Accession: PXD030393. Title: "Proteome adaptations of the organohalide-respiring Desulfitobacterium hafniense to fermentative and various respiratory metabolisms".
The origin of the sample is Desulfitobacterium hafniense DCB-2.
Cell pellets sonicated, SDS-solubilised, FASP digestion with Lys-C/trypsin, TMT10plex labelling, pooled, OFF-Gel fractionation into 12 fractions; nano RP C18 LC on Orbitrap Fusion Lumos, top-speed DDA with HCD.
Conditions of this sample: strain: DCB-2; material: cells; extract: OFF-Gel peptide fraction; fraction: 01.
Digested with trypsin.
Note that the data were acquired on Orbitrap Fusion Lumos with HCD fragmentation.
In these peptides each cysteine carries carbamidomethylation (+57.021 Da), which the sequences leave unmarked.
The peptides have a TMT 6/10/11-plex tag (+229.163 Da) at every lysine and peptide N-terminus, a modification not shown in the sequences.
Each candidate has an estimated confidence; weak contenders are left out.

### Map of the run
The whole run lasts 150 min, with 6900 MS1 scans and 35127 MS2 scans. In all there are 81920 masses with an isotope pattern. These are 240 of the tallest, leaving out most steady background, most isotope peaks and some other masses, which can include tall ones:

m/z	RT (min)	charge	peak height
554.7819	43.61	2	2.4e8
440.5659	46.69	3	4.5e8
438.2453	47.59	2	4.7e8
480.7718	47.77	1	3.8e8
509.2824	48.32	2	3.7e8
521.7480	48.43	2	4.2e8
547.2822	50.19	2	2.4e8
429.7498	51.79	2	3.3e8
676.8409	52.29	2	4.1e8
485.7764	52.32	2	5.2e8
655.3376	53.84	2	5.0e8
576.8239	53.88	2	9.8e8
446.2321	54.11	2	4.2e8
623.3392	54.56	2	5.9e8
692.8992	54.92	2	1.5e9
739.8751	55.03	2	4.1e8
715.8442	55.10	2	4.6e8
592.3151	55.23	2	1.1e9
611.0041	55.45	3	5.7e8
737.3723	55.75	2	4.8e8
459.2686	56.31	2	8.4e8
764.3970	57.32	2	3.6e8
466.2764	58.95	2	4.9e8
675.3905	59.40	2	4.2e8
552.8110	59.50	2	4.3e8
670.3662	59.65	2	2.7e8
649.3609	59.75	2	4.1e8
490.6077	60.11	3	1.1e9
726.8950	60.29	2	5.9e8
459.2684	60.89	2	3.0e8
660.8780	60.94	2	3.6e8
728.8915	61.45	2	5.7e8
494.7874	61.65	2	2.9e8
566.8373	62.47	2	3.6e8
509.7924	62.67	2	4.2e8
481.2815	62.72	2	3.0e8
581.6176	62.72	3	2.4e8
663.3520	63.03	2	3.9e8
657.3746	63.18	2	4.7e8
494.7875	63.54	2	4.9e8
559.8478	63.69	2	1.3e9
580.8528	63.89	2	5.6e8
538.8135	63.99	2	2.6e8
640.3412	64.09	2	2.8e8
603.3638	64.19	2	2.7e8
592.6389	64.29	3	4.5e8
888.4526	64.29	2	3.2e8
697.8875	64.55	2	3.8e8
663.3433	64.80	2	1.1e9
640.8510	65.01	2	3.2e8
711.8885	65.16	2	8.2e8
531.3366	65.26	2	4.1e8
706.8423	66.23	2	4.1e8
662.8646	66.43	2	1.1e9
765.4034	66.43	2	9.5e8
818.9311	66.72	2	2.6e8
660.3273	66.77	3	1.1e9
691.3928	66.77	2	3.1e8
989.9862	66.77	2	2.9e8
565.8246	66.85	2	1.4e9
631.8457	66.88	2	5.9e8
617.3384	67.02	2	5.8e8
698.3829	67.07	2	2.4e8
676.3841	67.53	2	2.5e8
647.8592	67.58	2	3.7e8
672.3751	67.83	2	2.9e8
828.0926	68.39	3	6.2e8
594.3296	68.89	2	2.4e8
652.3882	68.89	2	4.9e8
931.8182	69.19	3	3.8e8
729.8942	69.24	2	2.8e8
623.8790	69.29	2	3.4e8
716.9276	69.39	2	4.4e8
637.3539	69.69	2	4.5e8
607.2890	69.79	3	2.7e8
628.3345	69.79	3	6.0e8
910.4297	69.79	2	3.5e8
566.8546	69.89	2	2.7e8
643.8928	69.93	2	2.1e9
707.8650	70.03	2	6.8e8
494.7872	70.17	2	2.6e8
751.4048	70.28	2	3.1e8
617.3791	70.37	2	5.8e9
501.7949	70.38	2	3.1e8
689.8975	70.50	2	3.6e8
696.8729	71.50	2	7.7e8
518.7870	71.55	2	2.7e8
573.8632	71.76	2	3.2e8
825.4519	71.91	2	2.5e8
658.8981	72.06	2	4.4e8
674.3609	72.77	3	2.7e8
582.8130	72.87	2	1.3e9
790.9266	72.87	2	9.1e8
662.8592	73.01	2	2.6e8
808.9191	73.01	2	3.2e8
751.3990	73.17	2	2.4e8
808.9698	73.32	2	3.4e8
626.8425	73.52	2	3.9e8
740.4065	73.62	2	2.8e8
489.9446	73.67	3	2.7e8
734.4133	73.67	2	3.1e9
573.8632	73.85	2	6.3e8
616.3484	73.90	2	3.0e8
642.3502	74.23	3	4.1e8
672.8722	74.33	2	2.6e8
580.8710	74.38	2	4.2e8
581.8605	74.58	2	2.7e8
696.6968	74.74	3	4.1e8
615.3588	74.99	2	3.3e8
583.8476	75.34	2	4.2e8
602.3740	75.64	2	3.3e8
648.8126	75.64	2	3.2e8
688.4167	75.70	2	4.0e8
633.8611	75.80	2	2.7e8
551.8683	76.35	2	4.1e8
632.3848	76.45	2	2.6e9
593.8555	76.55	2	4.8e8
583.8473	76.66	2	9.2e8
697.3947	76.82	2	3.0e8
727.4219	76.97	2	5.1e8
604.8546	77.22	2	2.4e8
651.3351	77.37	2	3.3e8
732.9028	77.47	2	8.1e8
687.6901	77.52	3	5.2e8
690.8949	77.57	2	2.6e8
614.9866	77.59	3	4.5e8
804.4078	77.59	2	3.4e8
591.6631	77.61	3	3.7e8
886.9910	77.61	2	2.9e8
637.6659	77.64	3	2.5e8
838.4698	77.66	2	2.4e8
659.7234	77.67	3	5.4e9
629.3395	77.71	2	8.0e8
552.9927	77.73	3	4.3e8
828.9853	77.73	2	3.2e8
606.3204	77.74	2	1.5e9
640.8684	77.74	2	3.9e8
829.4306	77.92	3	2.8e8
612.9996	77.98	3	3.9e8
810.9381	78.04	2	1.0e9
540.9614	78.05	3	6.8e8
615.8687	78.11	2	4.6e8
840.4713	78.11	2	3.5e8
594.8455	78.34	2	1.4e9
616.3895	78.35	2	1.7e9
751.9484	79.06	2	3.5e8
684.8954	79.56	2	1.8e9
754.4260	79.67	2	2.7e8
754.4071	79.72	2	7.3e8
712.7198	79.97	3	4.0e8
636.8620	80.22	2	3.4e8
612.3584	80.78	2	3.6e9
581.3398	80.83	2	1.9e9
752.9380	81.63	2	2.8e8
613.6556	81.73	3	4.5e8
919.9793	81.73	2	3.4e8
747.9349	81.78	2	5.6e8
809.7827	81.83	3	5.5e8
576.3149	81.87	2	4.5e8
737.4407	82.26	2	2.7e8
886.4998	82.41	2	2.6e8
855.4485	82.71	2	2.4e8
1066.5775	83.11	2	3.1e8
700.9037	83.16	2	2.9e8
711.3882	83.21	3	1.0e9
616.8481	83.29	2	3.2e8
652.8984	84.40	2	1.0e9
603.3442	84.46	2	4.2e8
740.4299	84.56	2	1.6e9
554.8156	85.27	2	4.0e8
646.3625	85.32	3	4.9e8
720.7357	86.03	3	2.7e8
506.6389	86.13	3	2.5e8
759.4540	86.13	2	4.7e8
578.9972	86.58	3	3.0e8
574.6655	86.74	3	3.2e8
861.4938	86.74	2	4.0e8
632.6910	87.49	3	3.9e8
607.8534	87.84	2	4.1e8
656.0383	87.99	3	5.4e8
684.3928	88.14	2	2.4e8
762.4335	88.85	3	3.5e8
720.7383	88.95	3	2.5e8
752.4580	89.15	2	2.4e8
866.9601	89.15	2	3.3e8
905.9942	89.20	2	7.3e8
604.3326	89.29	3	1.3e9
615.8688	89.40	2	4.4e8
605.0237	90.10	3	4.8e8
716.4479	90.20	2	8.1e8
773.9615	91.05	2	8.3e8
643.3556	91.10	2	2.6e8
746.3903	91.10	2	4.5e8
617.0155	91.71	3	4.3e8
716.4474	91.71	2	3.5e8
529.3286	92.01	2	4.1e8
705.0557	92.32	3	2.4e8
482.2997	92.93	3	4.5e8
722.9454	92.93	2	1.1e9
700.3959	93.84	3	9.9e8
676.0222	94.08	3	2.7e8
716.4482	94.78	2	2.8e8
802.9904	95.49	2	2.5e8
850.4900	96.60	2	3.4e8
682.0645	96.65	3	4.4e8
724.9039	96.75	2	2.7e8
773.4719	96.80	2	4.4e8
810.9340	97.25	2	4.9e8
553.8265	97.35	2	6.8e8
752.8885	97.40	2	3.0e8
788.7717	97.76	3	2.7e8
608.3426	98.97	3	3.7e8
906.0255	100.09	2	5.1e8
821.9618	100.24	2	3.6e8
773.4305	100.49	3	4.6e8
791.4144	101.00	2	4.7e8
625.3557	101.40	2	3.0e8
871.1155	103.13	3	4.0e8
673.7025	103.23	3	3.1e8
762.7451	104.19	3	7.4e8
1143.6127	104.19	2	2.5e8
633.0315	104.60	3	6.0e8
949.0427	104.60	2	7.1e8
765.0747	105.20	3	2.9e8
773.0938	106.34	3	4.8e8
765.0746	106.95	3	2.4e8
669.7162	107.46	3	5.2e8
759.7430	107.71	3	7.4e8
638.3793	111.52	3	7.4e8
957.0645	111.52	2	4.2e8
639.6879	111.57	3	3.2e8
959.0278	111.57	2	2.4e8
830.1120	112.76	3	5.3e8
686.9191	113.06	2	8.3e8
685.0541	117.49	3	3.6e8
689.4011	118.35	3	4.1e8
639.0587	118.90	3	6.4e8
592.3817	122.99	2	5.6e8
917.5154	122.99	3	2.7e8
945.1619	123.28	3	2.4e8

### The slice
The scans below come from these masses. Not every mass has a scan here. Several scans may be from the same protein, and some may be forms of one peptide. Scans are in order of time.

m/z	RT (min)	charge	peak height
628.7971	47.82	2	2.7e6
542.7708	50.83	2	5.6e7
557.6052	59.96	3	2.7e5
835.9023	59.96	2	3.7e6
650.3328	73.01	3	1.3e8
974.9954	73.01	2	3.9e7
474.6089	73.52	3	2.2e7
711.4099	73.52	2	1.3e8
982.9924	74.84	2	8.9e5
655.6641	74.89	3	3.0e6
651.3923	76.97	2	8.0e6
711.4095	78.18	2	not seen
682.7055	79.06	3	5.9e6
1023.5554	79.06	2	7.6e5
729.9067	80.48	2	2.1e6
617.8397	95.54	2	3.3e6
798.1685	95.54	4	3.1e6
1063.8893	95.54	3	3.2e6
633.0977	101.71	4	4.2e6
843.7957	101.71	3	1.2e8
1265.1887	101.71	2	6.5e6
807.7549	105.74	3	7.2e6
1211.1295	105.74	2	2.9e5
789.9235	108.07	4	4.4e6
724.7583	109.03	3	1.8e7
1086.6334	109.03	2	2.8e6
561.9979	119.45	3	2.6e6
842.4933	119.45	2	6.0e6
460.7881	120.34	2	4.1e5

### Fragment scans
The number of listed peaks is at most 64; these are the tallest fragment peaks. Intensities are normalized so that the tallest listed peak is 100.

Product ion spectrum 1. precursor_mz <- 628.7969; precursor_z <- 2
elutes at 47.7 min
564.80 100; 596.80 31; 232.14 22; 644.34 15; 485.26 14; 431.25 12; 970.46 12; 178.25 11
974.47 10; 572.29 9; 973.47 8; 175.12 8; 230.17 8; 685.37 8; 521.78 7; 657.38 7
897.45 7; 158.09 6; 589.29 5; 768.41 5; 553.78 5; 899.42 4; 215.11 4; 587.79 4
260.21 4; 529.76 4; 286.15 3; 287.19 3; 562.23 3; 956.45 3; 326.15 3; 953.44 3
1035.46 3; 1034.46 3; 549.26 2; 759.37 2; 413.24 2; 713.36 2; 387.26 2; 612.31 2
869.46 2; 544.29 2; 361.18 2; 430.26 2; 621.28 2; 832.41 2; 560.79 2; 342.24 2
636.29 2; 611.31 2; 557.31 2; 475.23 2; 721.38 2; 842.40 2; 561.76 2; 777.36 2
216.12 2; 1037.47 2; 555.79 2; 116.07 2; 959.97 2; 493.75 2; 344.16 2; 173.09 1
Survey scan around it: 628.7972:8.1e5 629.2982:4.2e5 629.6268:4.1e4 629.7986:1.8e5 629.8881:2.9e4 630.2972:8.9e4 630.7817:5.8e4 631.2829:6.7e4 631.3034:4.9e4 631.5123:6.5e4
Matched peaks:
* 175.12 = y1 +R
* 232.14 = y2 +G
* 361.18 = y3 +E
* 287.19 = b1 +G
* 549.26 = b3 +M[+15.9949]D
* 636.29 = b4 +S
* 158.09 = y1-NH3
* 215.11 = y2-NH3
* 344.16 = y3-NH3
* 557.31 = y5-CH4SO
* 644.34 = y6-CH4SO
* 759.37 = y7-CH4SO
* 485.26 = b3-CH4SO
* 572.29 = b4-CH4SO
* 685.37 = b5-CH4SO
* 832.41 = b6-CH4SO
* 596.80 = p-CH4SO^2+
* 230.17 = cleaved tag
Peptide matches:
- GM[+15.9949]DSLM[+15.9949]EGR - 90%
From: ABC transporter related (Dhaf_2246, B8FSR6)

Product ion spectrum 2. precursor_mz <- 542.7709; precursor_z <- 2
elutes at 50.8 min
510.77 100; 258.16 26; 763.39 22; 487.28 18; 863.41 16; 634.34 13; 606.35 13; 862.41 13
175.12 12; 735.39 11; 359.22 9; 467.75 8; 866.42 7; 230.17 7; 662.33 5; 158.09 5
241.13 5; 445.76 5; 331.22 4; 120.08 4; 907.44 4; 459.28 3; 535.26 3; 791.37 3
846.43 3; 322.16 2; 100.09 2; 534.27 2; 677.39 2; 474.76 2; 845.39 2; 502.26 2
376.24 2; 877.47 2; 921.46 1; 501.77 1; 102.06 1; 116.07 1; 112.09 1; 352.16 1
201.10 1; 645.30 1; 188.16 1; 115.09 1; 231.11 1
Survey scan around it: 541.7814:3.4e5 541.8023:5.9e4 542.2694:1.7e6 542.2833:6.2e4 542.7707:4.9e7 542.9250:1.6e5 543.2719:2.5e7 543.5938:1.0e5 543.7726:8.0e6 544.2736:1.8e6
Matched peaks: no ion series assigned
Peptide matches: no confident match

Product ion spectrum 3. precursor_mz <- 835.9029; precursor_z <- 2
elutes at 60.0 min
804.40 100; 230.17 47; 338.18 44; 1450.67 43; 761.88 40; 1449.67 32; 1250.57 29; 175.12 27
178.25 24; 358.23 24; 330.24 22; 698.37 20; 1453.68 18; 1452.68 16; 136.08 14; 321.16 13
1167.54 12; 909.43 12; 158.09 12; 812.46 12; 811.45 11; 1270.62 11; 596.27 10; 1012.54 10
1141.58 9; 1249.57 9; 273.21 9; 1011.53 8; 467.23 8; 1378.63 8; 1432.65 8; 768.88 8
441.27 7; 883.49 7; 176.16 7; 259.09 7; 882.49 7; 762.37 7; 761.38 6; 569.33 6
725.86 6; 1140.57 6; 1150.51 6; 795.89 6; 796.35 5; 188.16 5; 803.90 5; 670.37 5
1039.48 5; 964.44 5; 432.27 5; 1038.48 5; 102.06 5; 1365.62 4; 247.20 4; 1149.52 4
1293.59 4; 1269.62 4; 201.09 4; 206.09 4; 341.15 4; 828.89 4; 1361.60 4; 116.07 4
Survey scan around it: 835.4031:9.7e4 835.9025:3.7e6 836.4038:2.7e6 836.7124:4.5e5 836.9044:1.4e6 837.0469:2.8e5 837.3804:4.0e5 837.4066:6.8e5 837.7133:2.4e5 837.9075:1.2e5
Matched peaks:
* 175.12 = y1 +R
* 338.18 = y2 +Y
* 467.23 = y3 +E
* 596.27 = y4 +E
* 796.35 = y6 +AE
* 909.43 = y7 +L
* 1038.48 = y8 +E
* 358.23 = b1 +Q
* 762.37 = b4 +M[+15.9949]QE
* 158.09 = y1-NH3
* 321.16 = y2-NH3
* 1149.52 = y9-NH3
* 1249.57 = y10-CH4SO
* 441.27 = b2-CH4SO
* 569.33 = b3-CH4SO
* 698.37 = b4-CH4SO
* 811.45 = b5-CH4SO
* 882.49 = b6-CH4SO
* 1011.53 = b7-CH4SO
* 1140.57 = b8-CH4SO
* 1269.62 = b9-CH4SO
* 330.24 = a1
* 803.90 = p-CH4SO^2+
* 102.06 = imm E
* 136.08 = imm Y
* 230.17 = cleaved tag
* 812.46 = b5-CH4SO 13C
* 883.49 = b6-CH4SO 13C
* 1012.54 = b7-CH4SO 13C
* 1039.48 = y8 13C
Peptide matches:
- QM[+15.9949]QELAEEEYR - 99%
From: DNA alkylation repair protein (Dhaf_2175, B8FSJ8)

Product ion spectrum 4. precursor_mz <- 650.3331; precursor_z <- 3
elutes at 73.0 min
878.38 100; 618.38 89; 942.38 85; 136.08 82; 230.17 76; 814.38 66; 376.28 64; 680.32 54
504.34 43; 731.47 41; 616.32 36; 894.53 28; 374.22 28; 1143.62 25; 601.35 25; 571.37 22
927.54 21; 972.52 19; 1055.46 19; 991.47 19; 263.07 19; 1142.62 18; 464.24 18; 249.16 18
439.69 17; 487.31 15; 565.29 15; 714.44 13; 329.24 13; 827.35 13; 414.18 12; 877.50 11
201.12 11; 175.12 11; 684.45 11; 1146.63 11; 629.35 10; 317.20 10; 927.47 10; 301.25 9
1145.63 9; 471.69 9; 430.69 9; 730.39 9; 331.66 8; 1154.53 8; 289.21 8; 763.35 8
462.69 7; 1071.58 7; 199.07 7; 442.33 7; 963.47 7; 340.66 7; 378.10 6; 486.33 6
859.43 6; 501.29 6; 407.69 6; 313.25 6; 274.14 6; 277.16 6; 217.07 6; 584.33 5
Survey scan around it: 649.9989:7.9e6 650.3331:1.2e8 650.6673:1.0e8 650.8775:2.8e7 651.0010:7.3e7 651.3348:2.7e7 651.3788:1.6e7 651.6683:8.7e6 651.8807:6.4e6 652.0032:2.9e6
Matched peaks:
* 376.28 = y1 +K
* 504.34 = y2 +Q
* 618.38 = y3 +N
* 731.47 = y4 +L
* 894.53 = y5 +Y
* 317.20 = b1 +S
* 464.24 = b2 +M[+15.9949]
* 565.29 = b3 +T
* 680.32 = b4 +D
* 827.35 = b5 +M[+15.9949]
* 942.38 = b6 +D
* 1055.46 = b7 +I
* 486.33 = y2-H2O
* 487.31 = y2-NH3
* 601.35 = y3-NH3
* 714.44 = y4-NH3
* 877.50 = y5-NH3
* 501.29 = b3-CH4SO
* 616.32 = b4-CH4SO
* 763.35 = b5-CH4SO
* 878.38 = b6-CH4SO
* 991.47 = b7-CH4SO
* 1154.53 = b8-CH4SO
* 289.21 = a1
* 249.16 = internal-IY-CO
* 263.07 = internal-DM[+15.9949]
* 277.16 = internal-IY
* 378.10 = internal-DM[+15.9949]D
* 136.08 = imm Y
* 230.17 = cleaved tag
Peptide matches:
- SM[+15.9949]TDM[+15.9949]DIYLNQK - 99%
From: ABC transporter substrate-binding protein (Dhaf_4553, B8FWQ6)

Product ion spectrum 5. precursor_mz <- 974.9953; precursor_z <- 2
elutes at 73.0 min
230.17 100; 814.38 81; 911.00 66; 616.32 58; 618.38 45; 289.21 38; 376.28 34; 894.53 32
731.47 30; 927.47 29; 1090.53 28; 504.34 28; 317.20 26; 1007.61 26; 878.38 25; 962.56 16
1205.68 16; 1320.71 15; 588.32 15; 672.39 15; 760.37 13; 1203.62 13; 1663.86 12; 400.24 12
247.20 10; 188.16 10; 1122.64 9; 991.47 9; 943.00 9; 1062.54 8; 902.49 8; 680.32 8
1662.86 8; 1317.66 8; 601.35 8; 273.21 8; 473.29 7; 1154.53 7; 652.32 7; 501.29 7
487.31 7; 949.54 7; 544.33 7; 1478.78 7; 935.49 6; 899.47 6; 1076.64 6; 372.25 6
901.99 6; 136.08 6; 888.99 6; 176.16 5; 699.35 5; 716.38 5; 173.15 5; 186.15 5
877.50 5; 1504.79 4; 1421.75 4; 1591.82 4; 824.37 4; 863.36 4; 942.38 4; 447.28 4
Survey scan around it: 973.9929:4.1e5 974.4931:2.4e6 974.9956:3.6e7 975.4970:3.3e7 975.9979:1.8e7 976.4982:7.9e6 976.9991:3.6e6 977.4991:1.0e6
Same neutral mass as scan 4, in a different charge state and at about the same time. Shared peaks include scan 4's b1, b4, b6, y1, y2, y3, y4 and y5.
Matched peaks:
* 376.28 = y1 +K
* 504.34 = y2 +Q
* 618.38 = y3 +N
* 731.47 = y4 +L
* 894.53 = y5 +Y
* 1007.61 = y6 +I
* 1122.64 = y7 +D
* 317.20 = b1 +S
* 680.32 = b4 +M[+15.9949]TD
* 942.38 = b6 +M[+15.9949]D
* 487.31 = y2-NH3
* 601.35 = y3-NH3
* 877.50 = y5-NH3
* 1205.68 = y8-CH4SO
* 1320.71 = y9-CH4SO
* 1421.75 = y10-CH4SO
* 400.24 = b2-CH4SO
* 501.29 = b3-CH4SO
* 616.32 = b4-CH4SO
* 878.38 = b6-CH4SO
* 991.47 = b7-CH4SO
* 1154.53 = b8-CH4SO
* 289.21 = a1
* 652.32 = a4
* 943.00 = p-CH4SO^2+
* 136.08 = imm Y
* 230.17 = cleaved tag
Peptide matches:
- SM[+15.9949]TDM[+15.9949]DIYLNQK - 99%
From: ABC transporter substrate-binding protein (Dhaf_4553, B8FWQ6)

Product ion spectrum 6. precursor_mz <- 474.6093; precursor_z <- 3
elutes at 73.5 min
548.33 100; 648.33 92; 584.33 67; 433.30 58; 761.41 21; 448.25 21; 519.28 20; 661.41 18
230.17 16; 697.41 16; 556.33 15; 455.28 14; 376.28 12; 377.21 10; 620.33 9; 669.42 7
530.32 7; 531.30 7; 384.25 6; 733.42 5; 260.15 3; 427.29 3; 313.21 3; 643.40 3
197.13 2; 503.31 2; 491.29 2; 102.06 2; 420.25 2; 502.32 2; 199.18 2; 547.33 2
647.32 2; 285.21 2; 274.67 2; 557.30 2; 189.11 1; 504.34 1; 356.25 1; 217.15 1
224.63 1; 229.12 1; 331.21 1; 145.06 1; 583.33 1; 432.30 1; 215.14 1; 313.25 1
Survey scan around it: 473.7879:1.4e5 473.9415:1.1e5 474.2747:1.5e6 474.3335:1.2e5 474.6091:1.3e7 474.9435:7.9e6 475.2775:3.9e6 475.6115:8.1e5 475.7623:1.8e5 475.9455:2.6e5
Matched peaks:
* 376.28 = y1 +K
* 433.30 = y2 +G
* 217.15 = y2^2+
* 548.33 = y3 +N[+0.9840]
* 274.67 = y3^2+
* 661.41 = y4 +L
* 331.21 = y4^2+
* 377.21 = b1 +M[+15.9949]
* 448.25 = b2 +A
* 519.28 = b3 +A
* 648.33 = b4 +E
* 761.41 = b5 +I
* 530.32 = y3-H2O
* 531.30 = y3-NH3
* 643.40 = y4-H2O
* 384.25 = b2-CH4SO
* 455.28 = b3-CH4SO
* 584.33 = b4-CH4SO
* 697.41 = b5-CH4SO
* 420.25 = a2
* 491.29 = a3
* 620.33 = a4
* 733.42 = a5
* 229.12 = internal-LN[+0.9840]
* 102.06 = imm E
* 230.17 = cleaved tag
Peptide matches:
- M[+15.9949]AAEILN[+0.9840]GK - 99%
From: ABC transporter substrate-binding protein (Dhaf_4553, B8FWQ6)

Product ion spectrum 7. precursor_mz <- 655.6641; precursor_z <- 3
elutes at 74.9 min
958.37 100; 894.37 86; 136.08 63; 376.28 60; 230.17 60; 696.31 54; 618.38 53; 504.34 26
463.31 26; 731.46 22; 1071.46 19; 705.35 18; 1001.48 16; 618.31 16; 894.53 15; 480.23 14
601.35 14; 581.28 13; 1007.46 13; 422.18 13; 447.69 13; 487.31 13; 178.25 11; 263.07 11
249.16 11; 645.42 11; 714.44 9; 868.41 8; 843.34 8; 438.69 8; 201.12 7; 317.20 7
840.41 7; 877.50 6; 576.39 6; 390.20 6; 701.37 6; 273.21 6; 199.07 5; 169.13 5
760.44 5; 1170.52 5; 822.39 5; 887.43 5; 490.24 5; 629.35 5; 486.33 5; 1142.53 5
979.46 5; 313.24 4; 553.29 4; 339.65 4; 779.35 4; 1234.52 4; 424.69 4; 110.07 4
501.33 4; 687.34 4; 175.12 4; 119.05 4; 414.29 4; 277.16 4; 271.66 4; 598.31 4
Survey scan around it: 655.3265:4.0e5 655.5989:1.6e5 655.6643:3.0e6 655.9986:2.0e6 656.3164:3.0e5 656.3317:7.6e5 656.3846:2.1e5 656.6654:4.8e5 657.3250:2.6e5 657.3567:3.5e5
Compared with scan 4, the neutral mass is about 15.99 Da heavier. Recurring here: that scan's b1, y1, y2, y3, y4 and y5. Moved by the same mass: scan 4's b2 to 480.23, b3 to 581.28, b4 to 696.31, b5 to 843.34, b6 to 958.37.
Matched peaks:
* 376.28 = y1 +K
* 504.34 = y2 +Q
* 618.38 = y3 +N
* 731.46 = y4 +L
* 894.53 = y5 +Y
* 317.20 = b1 +S
* 480.23 = b2 +M[+31.9898]
* 581.28 = b3 +T
* 696.31 = b4 +D
* 843.34 = b5 +M[+15.9949]
* 958.37 = b6 +D
* 1071.46 = b7 +I
* 1234.52 = b8 +Y
* 486.33 = y2-H2O
* 487.31 = y2-NH3
* 601.35 = y3-NH3
* 714.44 = y4-NH3
* 877.50 = y5-NH3
* 779.35 = b5-CH4SO
* 894.37 = b6-CH4SO
* 1007.46 = b7-CH4SO
* 1170.52 = b8-CH4SO
* 553.29 = a3
* 249.16 = internal-IY-CO
* 263.07 = internal-DM[+15.9949]
* 277.16 = internal-IY
* 136.08 = imm Y
* 230.17 = cleaved tag
Peptide matches:
- SM[+31.9898]TDM[+15.9949]DIYLNQK - 90%
From: ABC transporter substrate-binding protein (Dhaf_4553, B8FWQ6)

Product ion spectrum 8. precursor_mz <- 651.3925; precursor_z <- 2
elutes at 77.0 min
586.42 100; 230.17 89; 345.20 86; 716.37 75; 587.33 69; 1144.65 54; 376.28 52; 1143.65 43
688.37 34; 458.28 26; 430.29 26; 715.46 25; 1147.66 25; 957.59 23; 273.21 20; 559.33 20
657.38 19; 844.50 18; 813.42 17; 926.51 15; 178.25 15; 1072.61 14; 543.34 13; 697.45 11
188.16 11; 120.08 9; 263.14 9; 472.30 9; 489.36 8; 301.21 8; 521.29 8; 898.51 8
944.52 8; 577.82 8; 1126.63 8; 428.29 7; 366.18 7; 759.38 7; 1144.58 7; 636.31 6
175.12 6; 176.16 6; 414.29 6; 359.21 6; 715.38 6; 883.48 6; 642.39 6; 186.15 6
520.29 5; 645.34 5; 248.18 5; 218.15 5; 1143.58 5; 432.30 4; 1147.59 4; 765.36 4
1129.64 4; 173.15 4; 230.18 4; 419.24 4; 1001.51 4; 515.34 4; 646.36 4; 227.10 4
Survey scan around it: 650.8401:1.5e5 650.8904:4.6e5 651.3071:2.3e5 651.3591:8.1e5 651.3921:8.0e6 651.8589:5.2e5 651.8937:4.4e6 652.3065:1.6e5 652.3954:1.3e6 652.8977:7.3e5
Matched peaks:
* 376.28 = y1 +K
* 489.36 = y2 +L
* 586.42 = y3 +P
* 715.46 = y4 +E
* 844.50 = y5 +E
* 957.59 = y6 +I
* 345.20 = b1 +D
* 458.28 = b2 +I
* 587.33 = b3 +E
* 716.37 = b4 +E
* 813.42 = b5 +P
* 926.51 = b6 +L
* 697.45 = y4-H2O
* 430.29 = a2
* 559.33 = a3
* 688.37 = a4
* 898.51 = a6
* 642.39 = p-H2O^2+
* 227.10 = internal-EP
* 230.17 = cleaved tag
Peptide matches:
- DIEEPLK - 99%
From: Transcriptional regulator (Dhaf_4453, B8FVQ5)

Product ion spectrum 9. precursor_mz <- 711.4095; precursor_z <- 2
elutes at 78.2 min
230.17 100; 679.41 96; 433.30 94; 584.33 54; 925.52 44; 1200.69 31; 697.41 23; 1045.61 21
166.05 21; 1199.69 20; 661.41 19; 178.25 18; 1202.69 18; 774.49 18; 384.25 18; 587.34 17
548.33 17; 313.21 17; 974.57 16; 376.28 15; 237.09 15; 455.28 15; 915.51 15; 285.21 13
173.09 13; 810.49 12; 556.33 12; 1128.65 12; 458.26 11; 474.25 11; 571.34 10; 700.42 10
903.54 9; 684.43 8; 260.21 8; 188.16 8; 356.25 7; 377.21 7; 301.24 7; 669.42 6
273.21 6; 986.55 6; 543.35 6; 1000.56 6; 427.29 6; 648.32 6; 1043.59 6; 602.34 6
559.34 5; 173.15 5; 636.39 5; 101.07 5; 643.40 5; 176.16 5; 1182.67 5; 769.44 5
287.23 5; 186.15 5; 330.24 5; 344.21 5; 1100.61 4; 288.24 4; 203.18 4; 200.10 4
Same neutral mass as scan 6, in a different charge state, but 5 min later. Shared peaks include scan 6's b1, b4, y1, y2, y3 and y4.
Matched peaks:
* 376.28 = y1 +K
* 433.30 = y2 +G
* 548.33 = y3 +N[+0.9840]
* 661.41 = y4 +L
* 774.49 = y5 +I
* 903.54 = y6 +E
* 974.57 = y7 +A
* 1045.61 = y8 +A
* 377.21 = b1 +M[+15.9949]
* 648.32 = b4 +AAE
* 643.40 = y4-H2O
* 384.25 = b2-CH4SO
* 455.28 = b3-CH4SO
* 584.33 = b4-CH4SO
* 697.41 = b5-CH4SO
* 810.49 = b6-CH4SO
* 925.52 = b7-CH4SO
* 679.41 = p-CH4SO^2+
* 230.17 = cleaved tag
Peptide matches:
- M[+15.9949]AAEILN[+0.9840]GK - 99%
From: ABC transporter substrate-binding protein (Dhaf_4553, B8FWQ6)

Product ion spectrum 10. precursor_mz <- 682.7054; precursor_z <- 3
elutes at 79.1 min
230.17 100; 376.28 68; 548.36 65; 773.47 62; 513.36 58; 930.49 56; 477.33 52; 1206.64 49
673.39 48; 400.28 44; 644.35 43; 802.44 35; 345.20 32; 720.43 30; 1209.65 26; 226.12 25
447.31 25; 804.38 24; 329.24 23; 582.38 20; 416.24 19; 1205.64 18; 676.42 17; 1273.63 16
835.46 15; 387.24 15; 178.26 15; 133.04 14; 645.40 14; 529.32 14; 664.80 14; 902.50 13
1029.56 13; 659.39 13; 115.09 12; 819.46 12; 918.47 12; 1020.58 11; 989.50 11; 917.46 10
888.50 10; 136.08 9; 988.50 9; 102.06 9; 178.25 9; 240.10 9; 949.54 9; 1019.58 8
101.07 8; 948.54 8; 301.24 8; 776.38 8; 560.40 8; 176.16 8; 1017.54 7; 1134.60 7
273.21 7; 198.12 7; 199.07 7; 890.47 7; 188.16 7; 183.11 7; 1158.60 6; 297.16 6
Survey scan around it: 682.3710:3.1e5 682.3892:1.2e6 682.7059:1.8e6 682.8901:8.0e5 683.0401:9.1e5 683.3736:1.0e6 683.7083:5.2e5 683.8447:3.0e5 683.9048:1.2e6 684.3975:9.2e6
Matched peaks:
* 376.28 = y1 +K
* 477.33 = y2 +T
* 548.36 = y3 +A
* 676.42 = y4 +Q
* 773.47 = y5 +P
* 387.24 = y5^2+
* 888.50 = y6 +D
* 1017.54 = y7 +E
* 329.24 = b1 +V
* 400.28 = b2 +A
* 513.36 = b3 +L
* 673.39 = b4 +C
* 802.44 = b5 +E
* 930.49 = b6 +Q
* 1029.56 = b7 +V
* 1158.60 = b8 +E
* 1273.63 = b9 +D
* 659.39 = y4-NH3
* 301.24 = a1
* 645.40 = a4
* 902.50 = a6
* 198.12 = internal-PQ-CO
* 226.12 = internal-PQ
* 297.16 = internal-PQA
* 101.07 = imm Q
* 102.06 = imm E
* 133.04 = imm C(cam)
* 230.17 = cleaved tag
Peptide matches:
- VALCEQVEDPQATK - 99%
From: DNA mismatch repair protein MutS (mutS, B8FWE9)

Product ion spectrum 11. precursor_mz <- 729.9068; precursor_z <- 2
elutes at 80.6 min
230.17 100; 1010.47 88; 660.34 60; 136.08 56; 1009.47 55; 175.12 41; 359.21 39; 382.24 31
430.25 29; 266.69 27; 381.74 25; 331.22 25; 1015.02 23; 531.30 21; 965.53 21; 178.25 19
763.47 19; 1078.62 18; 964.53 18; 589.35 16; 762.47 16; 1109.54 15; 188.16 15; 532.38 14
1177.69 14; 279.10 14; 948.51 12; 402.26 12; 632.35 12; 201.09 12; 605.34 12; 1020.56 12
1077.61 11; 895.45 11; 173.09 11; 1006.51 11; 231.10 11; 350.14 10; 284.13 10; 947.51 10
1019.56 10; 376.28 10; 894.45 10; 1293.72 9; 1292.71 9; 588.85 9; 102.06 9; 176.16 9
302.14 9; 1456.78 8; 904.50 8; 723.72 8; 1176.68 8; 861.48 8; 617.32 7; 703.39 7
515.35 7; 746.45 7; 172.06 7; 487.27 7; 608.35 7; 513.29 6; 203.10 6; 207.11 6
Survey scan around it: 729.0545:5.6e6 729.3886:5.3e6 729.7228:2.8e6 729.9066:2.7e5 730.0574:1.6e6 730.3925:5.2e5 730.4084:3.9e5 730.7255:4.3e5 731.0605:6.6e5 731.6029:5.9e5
Matched peaks: no ion series assigned
Peptide matches: none found

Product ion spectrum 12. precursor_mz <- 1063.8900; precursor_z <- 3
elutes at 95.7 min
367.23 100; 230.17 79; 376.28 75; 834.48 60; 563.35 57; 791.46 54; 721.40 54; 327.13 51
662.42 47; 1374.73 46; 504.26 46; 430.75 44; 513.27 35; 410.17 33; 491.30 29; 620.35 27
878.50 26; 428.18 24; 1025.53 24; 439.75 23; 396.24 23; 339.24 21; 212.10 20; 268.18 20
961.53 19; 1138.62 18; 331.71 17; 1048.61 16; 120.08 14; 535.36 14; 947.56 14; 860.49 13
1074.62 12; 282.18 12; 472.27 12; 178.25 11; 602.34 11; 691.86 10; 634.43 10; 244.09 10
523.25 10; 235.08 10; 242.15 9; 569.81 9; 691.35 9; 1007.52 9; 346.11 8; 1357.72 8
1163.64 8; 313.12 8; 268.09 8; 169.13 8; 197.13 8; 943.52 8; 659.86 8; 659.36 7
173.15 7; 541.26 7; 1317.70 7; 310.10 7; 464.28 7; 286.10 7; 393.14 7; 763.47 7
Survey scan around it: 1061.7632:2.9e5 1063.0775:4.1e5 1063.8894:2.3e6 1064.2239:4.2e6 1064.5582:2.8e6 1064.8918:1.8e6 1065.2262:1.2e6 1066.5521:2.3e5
Matched peaks:
* 376.28 = y1 +K
* 491.30 = y2 +D
* 620.35 = y3 +E
* 721.40 = y4 +T
* 834.48 = y5 +L
* 947.56 = y6 +I
* 1048.61 = y7 +T
* 1163.64 = y8 +D
* 1374.73 = y10 +PN
* 367.23 = b1 +H
* 464.28 = b2 +P
* 563.35 = b3 +V
* 282.18 = b3^2+
* 662.42 = b4 +V
* 331.71 = b4^2+
* 791.46 = b5 +E
* 396.24 = b5^2+
* 878.50 = b6 +S
* 439.75 = b6^2+
* 1025.53 = b7 +M[+15.9949]
* 513.27 = b7^2+
* 1138.62 = b8 +L
* 569.81 = b8^2+
* 691.35 = b10^2+ +QD
* 602.34 = y3-H2O
* 1357.72 = y10-NH3
* 860.49 = b6-H2O
* 430.75 = b6-H2O^2+
* 961.53 = b7-CH4SO
* 1007.52 = b7-H2O
* 504.26 = b7-H2O^2+
* 1074.62 = b8-CH4SO
* 1317.70 = b10-CH4SO
* 339.24 = a1
* 535.36 = a3
* 634.43 = a4
* 763.47 = a5
* 169.13 = internal-PV-CO
* 197.13 = internal-PV
* 212.10 = internal-PN
* 235.08 = internal-SM[+15.9949]
* 242.15 = internal-LQ
* 244.09 = internal-QD
* 327.13 = internal-PND
* 428.18 = internal-PNDT
* 541.26 = internal-PNDTI
* 120.08 = imm F
* 230.17 = cleaved tag
* 691.86 = b10^2+ 13C
Peptide matches:
- HPVVESM[+15.9949]LQDTSFVPNDTILTEDK - 99%
From: DNA mismatch repair protein MutS (mutS, B8FWE9)

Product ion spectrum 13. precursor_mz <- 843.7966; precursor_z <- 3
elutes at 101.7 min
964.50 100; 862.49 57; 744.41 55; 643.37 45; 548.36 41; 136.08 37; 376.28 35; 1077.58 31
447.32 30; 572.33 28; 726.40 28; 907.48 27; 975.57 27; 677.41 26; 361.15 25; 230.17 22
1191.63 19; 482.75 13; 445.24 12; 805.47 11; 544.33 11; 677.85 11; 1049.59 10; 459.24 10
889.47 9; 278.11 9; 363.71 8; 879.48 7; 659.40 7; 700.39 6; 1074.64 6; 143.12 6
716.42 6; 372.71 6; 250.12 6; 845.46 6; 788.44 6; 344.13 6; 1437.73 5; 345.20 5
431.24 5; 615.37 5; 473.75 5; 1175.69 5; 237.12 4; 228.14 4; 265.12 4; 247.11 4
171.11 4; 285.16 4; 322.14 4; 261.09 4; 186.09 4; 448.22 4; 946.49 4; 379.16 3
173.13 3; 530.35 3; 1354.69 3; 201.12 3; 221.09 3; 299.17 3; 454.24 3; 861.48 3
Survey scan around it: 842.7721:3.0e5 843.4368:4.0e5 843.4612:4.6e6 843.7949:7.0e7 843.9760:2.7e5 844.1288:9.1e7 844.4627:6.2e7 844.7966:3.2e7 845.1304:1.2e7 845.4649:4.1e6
Matched peaks:
* 376.28 = y1 +K
* 447.32 = y2 +A
* 548.36 = y3 +T
* 677.41 = y4 +E
* 805.47 = y5 +Q
* 862.49 = y6 +G
* 975.57 = y7 +L
* 1074.64 = y8 +V
* 1175.69 = y9 +T
* 345.20 = b1 +D
* 459.24 = b3 +GG
* 572.33 = b4 +L
* 643.37 = b5 +A
* 744.41 = b6 +T
* 907.48 = b7 +Y
* 964.50 = b8 +G
* 1077.58 = b9 +I
* 1191.63 = b10 +N
* 1354.69 = b11 +Y
* 530.35 = y3-H2O
* 659.40 = y4-H2O
* 788.44 = y5-NH3
* 845.46 = y6-NH3
* 726.40 = b6-H2O
* 889.47 = b7-H2O
* 946.49 = b8-H2O
* 1437.73 = b12-H2O
* 544.33 = a4
* 615.37 = a5
* 716.42 = a6
* 879.48 = a7
* 1049.59 = a9
* 143.12 = internal-GL-CO
* 171.11 = internal-GL
* 173.13 = internal-TV-CO
* 186.09 = internal-GQ
* 201.12 = internal-TV
* 221.09 = internal-YG
* 228.14 = internal-IN
* 237.12 = internal-TY-CO
* 247.11 = internal-TY-H2O
* 250.12 = internal-NY-CO
* 265.12 = internal-TY
* 278.11 = internal-NY
* 285.16 = internal-GIN
* 299.17 = internal-LGQ
* 322.14 = internal-TYG
* 361.15 = internal-NYT-H2O
* 379.16 = internal-NYT
* 448.22 = internal-YGIN
* 136.08 = imm Y
* 230.17 = cleaved tag
Peptide matches:
- DGGLATYGINYTVLGQETAK - 99%
From: ABC transporter substrate-binding protein (Dhaf_4553, B8FWQ6)

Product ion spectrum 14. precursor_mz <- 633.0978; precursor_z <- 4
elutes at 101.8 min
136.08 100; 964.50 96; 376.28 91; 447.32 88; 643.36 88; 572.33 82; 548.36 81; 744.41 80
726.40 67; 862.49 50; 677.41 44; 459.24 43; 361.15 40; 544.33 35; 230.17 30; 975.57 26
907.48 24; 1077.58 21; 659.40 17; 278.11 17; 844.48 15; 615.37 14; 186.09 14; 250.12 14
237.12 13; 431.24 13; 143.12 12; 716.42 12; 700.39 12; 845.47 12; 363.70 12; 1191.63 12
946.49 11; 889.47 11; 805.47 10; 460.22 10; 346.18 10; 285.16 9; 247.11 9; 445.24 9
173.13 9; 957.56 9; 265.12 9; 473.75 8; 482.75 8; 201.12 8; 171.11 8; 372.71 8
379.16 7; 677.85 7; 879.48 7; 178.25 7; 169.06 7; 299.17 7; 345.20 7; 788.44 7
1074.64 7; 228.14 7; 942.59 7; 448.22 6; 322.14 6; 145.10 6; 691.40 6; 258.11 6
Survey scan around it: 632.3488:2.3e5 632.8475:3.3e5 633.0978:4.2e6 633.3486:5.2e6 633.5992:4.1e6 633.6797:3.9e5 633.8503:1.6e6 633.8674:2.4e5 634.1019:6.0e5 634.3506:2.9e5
Same neutral mass as scan 13, in a different charge state and at about the same time. Shared peaks include that scan's y1, y2, y3, y4, y5, y6, y7 and y8.
Matched peaks:
* 376.28 = y1 +K
* 447.32 = y2 +A
* 548.36 = y3 +T
* 677.41 = y4 +E
* 805.47 = y5 +Q
* 862.49 = y6 +G
* 975.57 = y7 +L
* 1074.64 = y8 +V
* 345.20 = b1 +D
* 459.24 = b3 +GG
* 572.33 = b4 +L
* 643.36 = b5 +A
* 744.41 = b6 +T
* 907.48 = b7 +Y
* 964.50 = b8 +G
* 1077.58 = b9 +I
* 1191.63 = b10 +N
* 659.40 = y4-H2O
* 788.44 = y5-NH3
* 844.48 = y6-H2O
* 845.47 = y6-NH3
* 957.56 = y7-H2O
* 726.40 = b6-H2O
* 889.47 = b7-H2O
* 946.49 = b8-H2O
* 544.33 = a4
* 615.37 = a5
* 716.42 = a6
* 879.48 = a7
* 143.12 = internal-GL-CO
* 171.11 = internal-GL
* 173.13 = internal-TV-CO
* 186.09 = internal-GQ
* 201.12 = internal-TV
* 228.14 = internal-IN
* 237.12 = internal-TY-CO
* 247.11 = internal-TY-H2O
* 250.12 = internal-NY-CO
* 258.11 = internal-QE
* 265.12 = internal-TY
* 278.11 = internal-NY
* 285.16 = internal-GIN
* 299.17 = internal-LGQ
* 322.14 = internal-TYG
* 361.15 = internal-NYT-H2O
* 379.16 = internal-NYT
* 448.22 = internal-YGIN
* 136.08 = imm Y
* 230.17 = cleaved tag
Peptide matches:
- DGGLATYGINYTVLGQETAK - 99%
From: ABC transporter substrate-binding protein (Dhaf_4553, B8FWQ6)

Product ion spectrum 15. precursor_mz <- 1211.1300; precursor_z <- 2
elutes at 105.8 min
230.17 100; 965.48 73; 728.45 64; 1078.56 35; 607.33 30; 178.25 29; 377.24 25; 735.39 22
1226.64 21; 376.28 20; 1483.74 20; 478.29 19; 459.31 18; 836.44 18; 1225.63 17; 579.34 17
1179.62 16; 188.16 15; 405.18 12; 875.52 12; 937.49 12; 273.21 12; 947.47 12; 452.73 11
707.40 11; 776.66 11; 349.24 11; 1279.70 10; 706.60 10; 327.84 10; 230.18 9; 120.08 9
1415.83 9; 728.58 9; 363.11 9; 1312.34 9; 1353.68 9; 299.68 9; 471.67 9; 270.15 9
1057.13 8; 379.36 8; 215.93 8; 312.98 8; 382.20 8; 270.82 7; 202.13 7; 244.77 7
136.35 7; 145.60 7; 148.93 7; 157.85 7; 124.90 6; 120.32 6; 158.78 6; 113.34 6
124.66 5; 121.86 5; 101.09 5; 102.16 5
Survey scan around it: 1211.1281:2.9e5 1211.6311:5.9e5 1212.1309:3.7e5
Matched peaks:
* 376.28 = y1 +K
* 377.24 = b1 +F
* 478.29 = b2 +T
* 607.33 = b3 +E
* 735.39 = b4 +Q
* 836.44 = b5 +T
* 965.48 = b6 +E
* 1078.56 = b7 +L
* 1225.63 = b8 +F
* 459.31 = y2-CH4SO
* 728.45 = y5-CH4SO
* 875.52 = y6-CH4SO
* 1279.70 = y9-CH4SO
* 947.47 = b6-H2O
* 349.24 = a1
* 579.34 = a3
* 707.40 = a4
* 937.49 = a6
* 270.15 = internal-PTA
* 405.18 = internal-FQE
* 120.08 = imm F
* 230.17 = cleaved tag
* 1226.64 = b8 13C
Peptide matches:
- FTEQTELFQEFPTAM[+15.9949]K - 99%
From: DNA mismatch repair protein MutS (mutS, B8FWE9)

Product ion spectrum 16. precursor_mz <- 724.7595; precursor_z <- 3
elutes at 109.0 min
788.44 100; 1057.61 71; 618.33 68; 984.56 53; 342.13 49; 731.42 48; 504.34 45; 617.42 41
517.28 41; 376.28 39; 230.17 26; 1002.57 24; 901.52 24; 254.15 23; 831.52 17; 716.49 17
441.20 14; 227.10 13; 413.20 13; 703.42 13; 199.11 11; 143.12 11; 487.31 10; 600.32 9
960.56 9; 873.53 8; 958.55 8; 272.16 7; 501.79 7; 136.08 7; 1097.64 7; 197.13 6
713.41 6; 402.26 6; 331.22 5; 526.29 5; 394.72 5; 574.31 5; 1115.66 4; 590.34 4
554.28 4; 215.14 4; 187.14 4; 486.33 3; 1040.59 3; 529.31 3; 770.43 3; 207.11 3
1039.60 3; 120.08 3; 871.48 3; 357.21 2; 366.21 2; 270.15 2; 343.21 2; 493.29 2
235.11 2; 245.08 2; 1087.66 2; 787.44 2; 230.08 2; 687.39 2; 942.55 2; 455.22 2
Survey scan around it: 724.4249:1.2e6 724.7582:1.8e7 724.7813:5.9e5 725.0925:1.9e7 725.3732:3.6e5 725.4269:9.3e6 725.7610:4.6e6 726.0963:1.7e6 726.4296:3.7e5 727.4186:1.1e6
Matched peaks:
* 376.28 = y1 +K
* 504.34 = y2 +Q
* 617.42 = y3 +L
* 716.49 = y4 +V
* 831.52 = y5 +D
* 960.56 = y6 +E
* 1057.61 = y7 +P
* 529.31 = y7^2+
* 331.22 = b1 +T
* 402.26 = b2 +A
* 517.28 = b3 +D
* 618.33 = b4 +T
* 731.42 = b5 +I
* 788.44 = b6 +G
* 901.52 = b7 +I
* 1002.57 = b8 +T
* 1115.66 = b9 +I
* 486.33 = y2-H2O
* 487.31 = y2-NH3
* 942.55 = y6-H2O
* 1039.60 = y7-H2O
* 1040.59 = y7-NH3
* 600.32 = b4-H2O
* 713.41 = b5-H2O
* 770.43 = b6-H2O
* 984.56 = b8-H2O
* 1097.64 = b9-H2O
* 590.34 = a4
* 703.42 = a5
* 873.53 = a7
* 1087.66 = a9
* 187.14 = internal-TI-CO
* 197.13 = internal-TI-H2O
* 199.11 = internal-PE-CO
* 215.14 = internal-TI
* 227.10 = internal-PE
* 245.08 = internal-ED
* 254.15 = internal-TIG-H2O
* 272.16 = internal-TIG
* 342.13 = internal-PED
* 441.20 = internal-PEDV
* 455.22 = internal-IPED
* 554.28 = internal-PEDVL
* 230.17 = cleaved tag
Peptide matches:
- TADTIGITIPEDVLQK - 99%
From: ABC transporter substrate-binding protein (Dhaf_4553, B8FWQ6)

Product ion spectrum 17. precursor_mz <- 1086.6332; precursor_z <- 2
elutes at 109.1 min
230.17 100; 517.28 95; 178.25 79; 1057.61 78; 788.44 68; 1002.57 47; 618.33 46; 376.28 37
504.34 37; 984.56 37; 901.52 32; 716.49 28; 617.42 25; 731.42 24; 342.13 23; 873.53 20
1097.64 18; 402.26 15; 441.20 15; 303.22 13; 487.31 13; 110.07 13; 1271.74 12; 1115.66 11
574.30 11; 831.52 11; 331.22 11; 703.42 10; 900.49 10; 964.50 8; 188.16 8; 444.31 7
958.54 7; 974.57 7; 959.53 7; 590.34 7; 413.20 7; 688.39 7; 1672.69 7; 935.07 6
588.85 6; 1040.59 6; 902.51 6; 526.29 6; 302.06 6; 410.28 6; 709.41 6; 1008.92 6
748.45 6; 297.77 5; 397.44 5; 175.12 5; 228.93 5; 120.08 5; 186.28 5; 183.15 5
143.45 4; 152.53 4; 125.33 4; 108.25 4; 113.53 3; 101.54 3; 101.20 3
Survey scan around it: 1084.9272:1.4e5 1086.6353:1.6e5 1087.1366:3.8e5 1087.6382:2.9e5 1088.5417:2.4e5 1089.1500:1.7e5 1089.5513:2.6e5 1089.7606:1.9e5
Same neutral mass as scan 16, in a different charge state and at about the same time. Shared peaks include that scan's b8, b9, y1, y2, y3, y4, y5 and y7.
Matched peaks:
* 376.28 = y1 +K
* 504.34 = y2 +Q
* 617.42 = y3 +L
* 716.49 = y4 +V
* 831.52 = y5 +D
* 1057.61 = y7 +PE
* 1271.74 = y9 +TI
* 331.22 = b1 +T
* 402.26 = b2 +A
* 517.28 = b3 +D
* 618.33 = b4 +T
* 731.42 = b5 +I
* 788.44 = b6 +G
* 901.52 = b7 +I
* 1002.57 = b8 +T
* 1115.66 = b9 +I
* 487.31 = y2-NH3
* 1040.59 = y7-NH3
* 984.56 = b8-H2O
* 1097.64 = b9-H2O
* 303.22 = a1
* 590.34 = a4
* 703.42 = a5
* 873.53 = a7
* 974.57 = a8
* 342.13 = internal-PED
* 441.20 = internal-PEDV
* 230.17 = cleaved tag
Peptide matches:
- TADTIGITIPEDVLQK - 99%
From: ABC transporter substrate-binding protein (Dhaf_4553, B8FWQ6)

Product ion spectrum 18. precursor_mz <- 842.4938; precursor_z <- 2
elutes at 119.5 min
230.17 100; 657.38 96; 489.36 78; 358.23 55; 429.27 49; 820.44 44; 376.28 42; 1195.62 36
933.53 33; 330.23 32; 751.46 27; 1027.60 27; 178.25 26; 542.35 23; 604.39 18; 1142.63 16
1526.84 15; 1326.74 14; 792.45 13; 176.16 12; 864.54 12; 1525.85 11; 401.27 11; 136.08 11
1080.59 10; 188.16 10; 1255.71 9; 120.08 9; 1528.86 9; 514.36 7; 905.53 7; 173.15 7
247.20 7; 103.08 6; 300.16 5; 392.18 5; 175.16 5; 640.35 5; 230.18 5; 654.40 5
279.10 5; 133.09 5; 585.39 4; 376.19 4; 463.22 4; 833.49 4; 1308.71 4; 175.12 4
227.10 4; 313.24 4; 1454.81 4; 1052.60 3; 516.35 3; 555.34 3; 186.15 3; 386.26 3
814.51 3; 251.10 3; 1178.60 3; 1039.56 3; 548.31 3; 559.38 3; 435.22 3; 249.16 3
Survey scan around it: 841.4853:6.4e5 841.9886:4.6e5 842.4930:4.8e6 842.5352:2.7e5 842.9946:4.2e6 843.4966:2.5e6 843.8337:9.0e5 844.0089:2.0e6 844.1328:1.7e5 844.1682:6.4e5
Matched peaks:
* 376.28 = y1 +K
* 489.36 = y2 +L
* 604.39 = y3 +D
* 751.46 = y4 +F
* 864.54 = y5 +L
* 1027.60 = y6 +Y
* 1142.63 = y7 +D
* 1255.71 = y8 +L
* 1326.74 = y9 +A
* 358.23 = b1 +Q
* 429.27 = b2 +A
* 542.35 = b3 +L
* 657.38 = b4 +D
* 820.44 = b5 +Y
* 933.53 = b6 +L
* 1080.59 = b7 +F
* 1195.62 = b8 +D
* 1308.71 = b9 +L
* 640.35 = b4-NH3
* 1178.60 = b8-NH3
* 330.23 = a1
* 401.27 = a2
* 514.36 = a3
* 792.45 = a5
* 905.53 = a6
* 1052.60 = a7
* 833.49 = p-H2O^2+
* 251.10 = internal-DY-CO
* 279.10 = internal-DY
* 300.16 = internal-ALD
* 376.19 = internal-LFD
* 392.18 = internal-LDY
* 463.22 = internal-ALDY
* 120.08 = imm F
* 136.08 = imm Y
* 230.17 = cleaved tag
Peptide matches:
- QALDYLFDLK - 99%
From: DNA mismatch repair protein MutS (mutS, B8FWE9)

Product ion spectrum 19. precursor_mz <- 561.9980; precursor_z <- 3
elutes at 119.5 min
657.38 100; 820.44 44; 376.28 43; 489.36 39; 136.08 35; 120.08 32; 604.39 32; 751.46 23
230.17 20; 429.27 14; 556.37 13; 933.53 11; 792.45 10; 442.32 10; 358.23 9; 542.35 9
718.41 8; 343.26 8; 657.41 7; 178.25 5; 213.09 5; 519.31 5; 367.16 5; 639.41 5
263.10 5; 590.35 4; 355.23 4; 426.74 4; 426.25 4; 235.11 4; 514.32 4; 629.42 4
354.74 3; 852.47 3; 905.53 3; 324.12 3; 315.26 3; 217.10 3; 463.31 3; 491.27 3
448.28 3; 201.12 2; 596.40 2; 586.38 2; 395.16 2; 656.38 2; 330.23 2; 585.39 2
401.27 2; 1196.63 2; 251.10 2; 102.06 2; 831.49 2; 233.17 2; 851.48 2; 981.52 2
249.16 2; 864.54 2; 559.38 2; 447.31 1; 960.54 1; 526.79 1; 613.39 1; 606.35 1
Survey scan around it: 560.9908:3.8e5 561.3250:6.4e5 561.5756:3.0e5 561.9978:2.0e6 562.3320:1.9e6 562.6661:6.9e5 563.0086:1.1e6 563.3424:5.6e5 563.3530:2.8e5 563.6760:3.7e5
Same neutral mass as scan 18, in a different charge state and at about the same time. The peaks in common include scan 18's b4, b5, b6, y1, y2, y3, y4 and y5.
Matched peaks:
* 376.28 = y1 +K
* 489.36 = y2 +L
* 604.39 = y3 +D
* 751.46 = y4 +F
* 864.54 = y5 +L
* 358.23 = b1 +Q
* 429.27 = b2 +A
* 542.35 = b3 +L
* 657.38 = b4 +D
* 820.44 = b5 +Y
* 933.53 = b6 +L
* 586.38 = y3-H2O
* 330.23 = a1
* 401.27 = a2
* 792.45 = a5
* 905.53 = a6
* 235.11 = internal-FD-CO
* 263.10 = internal-FD
* 120.08 = imm F
* 136.08 = imm Y
* 230.17 = cleaved tag
Peptide matches:
- QALDYLFDLK - 99%
From: DNA mismatch repair protein MutS (mutS, B8FWE9)

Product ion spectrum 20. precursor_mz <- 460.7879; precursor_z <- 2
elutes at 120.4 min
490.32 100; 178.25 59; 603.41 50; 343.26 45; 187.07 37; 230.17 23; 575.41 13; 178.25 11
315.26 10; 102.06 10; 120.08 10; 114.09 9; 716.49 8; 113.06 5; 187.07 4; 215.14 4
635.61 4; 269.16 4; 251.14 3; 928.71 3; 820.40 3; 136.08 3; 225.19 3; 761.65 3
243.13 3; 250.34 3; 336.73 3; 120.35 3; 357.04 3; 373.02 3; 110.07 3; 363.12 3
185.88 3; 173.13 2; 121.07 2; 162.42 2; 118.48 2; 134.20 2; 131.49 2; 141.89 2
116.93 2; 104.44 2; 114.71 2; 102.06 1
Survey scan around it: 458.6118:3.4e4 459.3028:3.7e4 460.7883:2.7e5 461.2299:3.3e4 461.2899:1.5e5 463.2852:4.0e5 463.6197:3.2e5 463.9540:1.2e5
Matched peaks: no ion series assigned
Peptide matches: unidentified

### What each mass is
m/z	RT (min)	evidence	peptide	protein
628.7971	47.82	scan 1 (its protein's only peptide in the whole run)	GM[+15.9949]DSLM[+15.9949]EGR	ABC transporter related (B8FSR6) (rests on one peptide)
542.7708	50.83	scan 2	unknown	-
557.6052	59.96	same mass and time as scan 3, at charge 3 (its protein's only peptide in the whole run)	QM[+15.9949]QELAEEEYR	DNA alkylation repair protein (B8FSJ8) (rests on one peptide)
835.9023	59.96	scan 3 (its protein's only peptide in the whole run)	QM[+15.9949]QELAEEEYR	DNA alkylation repair protein (B8FSJ8) (rests on one peptide)
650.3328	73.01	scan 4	SM[+15.9949]TDM[+15.9949]DIYLNQK	ABC transporter substrate-binding protein (B8FWQ6)
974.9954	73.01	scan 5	SM[+15.9949]TDM[+15.9949]DIYLNQK	ABC transporter substrate-binding protein (B8FWQ6)
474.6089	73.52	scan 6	M[+15.9949]AAEILN[+0.9840]GK	ABC transporter substrate-binding protein (B8FWQ6)
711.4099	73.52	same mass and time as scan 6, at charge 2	M[+15.9949]AAEILN[+0.9840]GK	ABC transporter substrate-binding protein (B8FWQ6)
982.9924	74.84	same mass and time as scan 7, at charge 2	SM[+31.9898]TDM[+15.9949]DIYLNQK	ABC transporter substrate-binding protein (B8FWQ6)
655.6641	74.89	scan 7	SM[+31.9898]TDM[+15.9949]DIYLNQK	ABC transporter substrate-binding protein (B8FWQ6)
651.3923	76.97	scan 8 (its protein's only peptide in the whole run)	DIEEPLK	Transcriptional regulator (B8FVQ5) (rests on one peptide)
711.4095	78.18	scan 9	M[+15.9949]AAEILN[+0.9840]GK	ABC transporter substrate-binding protein (B8FWQ6)
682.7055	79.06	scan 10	VALCEQVEDPQATK	mutS
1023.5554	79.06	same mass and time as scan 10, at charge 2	VALCEQVEDPQATK	mutS
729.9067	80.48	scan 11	unknown	-
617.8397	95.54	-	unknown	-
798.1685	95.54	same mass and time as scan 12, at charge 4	HPVVESM[+15.9949]LQDTSFVPNDTILTEDK	mutS
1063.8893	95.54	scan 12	HPVVESM[+15.9949]LQDTSFVPNDTILTEDK	mutS
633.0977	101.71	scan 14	DGGLATYGINYTVLGQETAK	ABC transporter substrate-binding protein (B8FWQ6)
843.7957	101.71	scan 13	DGGLATYGINYTVLGQETAK	ABC transporter substrate-binding protein (B8FWQ6)
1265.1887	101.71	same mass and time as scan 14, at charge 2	DGGLATYGINYTVLGQETAK	ABC transporter substrate-binding protein (B8FWQ6)
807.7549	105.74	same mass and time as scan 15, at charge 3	FTEQTELFQEFPTAM[+15.9949]K	mutS
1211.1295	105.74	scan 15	FTEQTELFQEFPTAM[+15.9949]K	mutS
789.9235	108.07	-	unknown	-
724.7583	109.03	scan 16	TADTIGITIPEDVLQK	ABC transporter substrate-binding protein (B8FWQ6)
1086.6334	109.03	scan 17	TADTIGITIPEDVLQK	ABC transporter substrate-binding protein (B8FWQ6)
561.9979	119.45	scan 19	QALDYLFDLK	mutS
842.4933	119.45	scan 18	QALDYLFDLK	mutS
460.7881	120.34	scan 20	unknown	-

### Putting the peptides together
- Scans 4, 5, 6, 7, 9, 13, 14, 16 and 17: 4 peptides of ABC transporter substrate-binding protein (Dhaf_4553, B8FWQ6). These scans cover residues 258-286 and 295-322 of its 329 residues.
- Scans 10, 12, 15, 18 and 19: 4 peptides of DNA mismatch repair protein MutS (mutS, B8FWE9). These scans cover residues 82-95, 201-216, 571-594 and 832-841 of its 850 residues.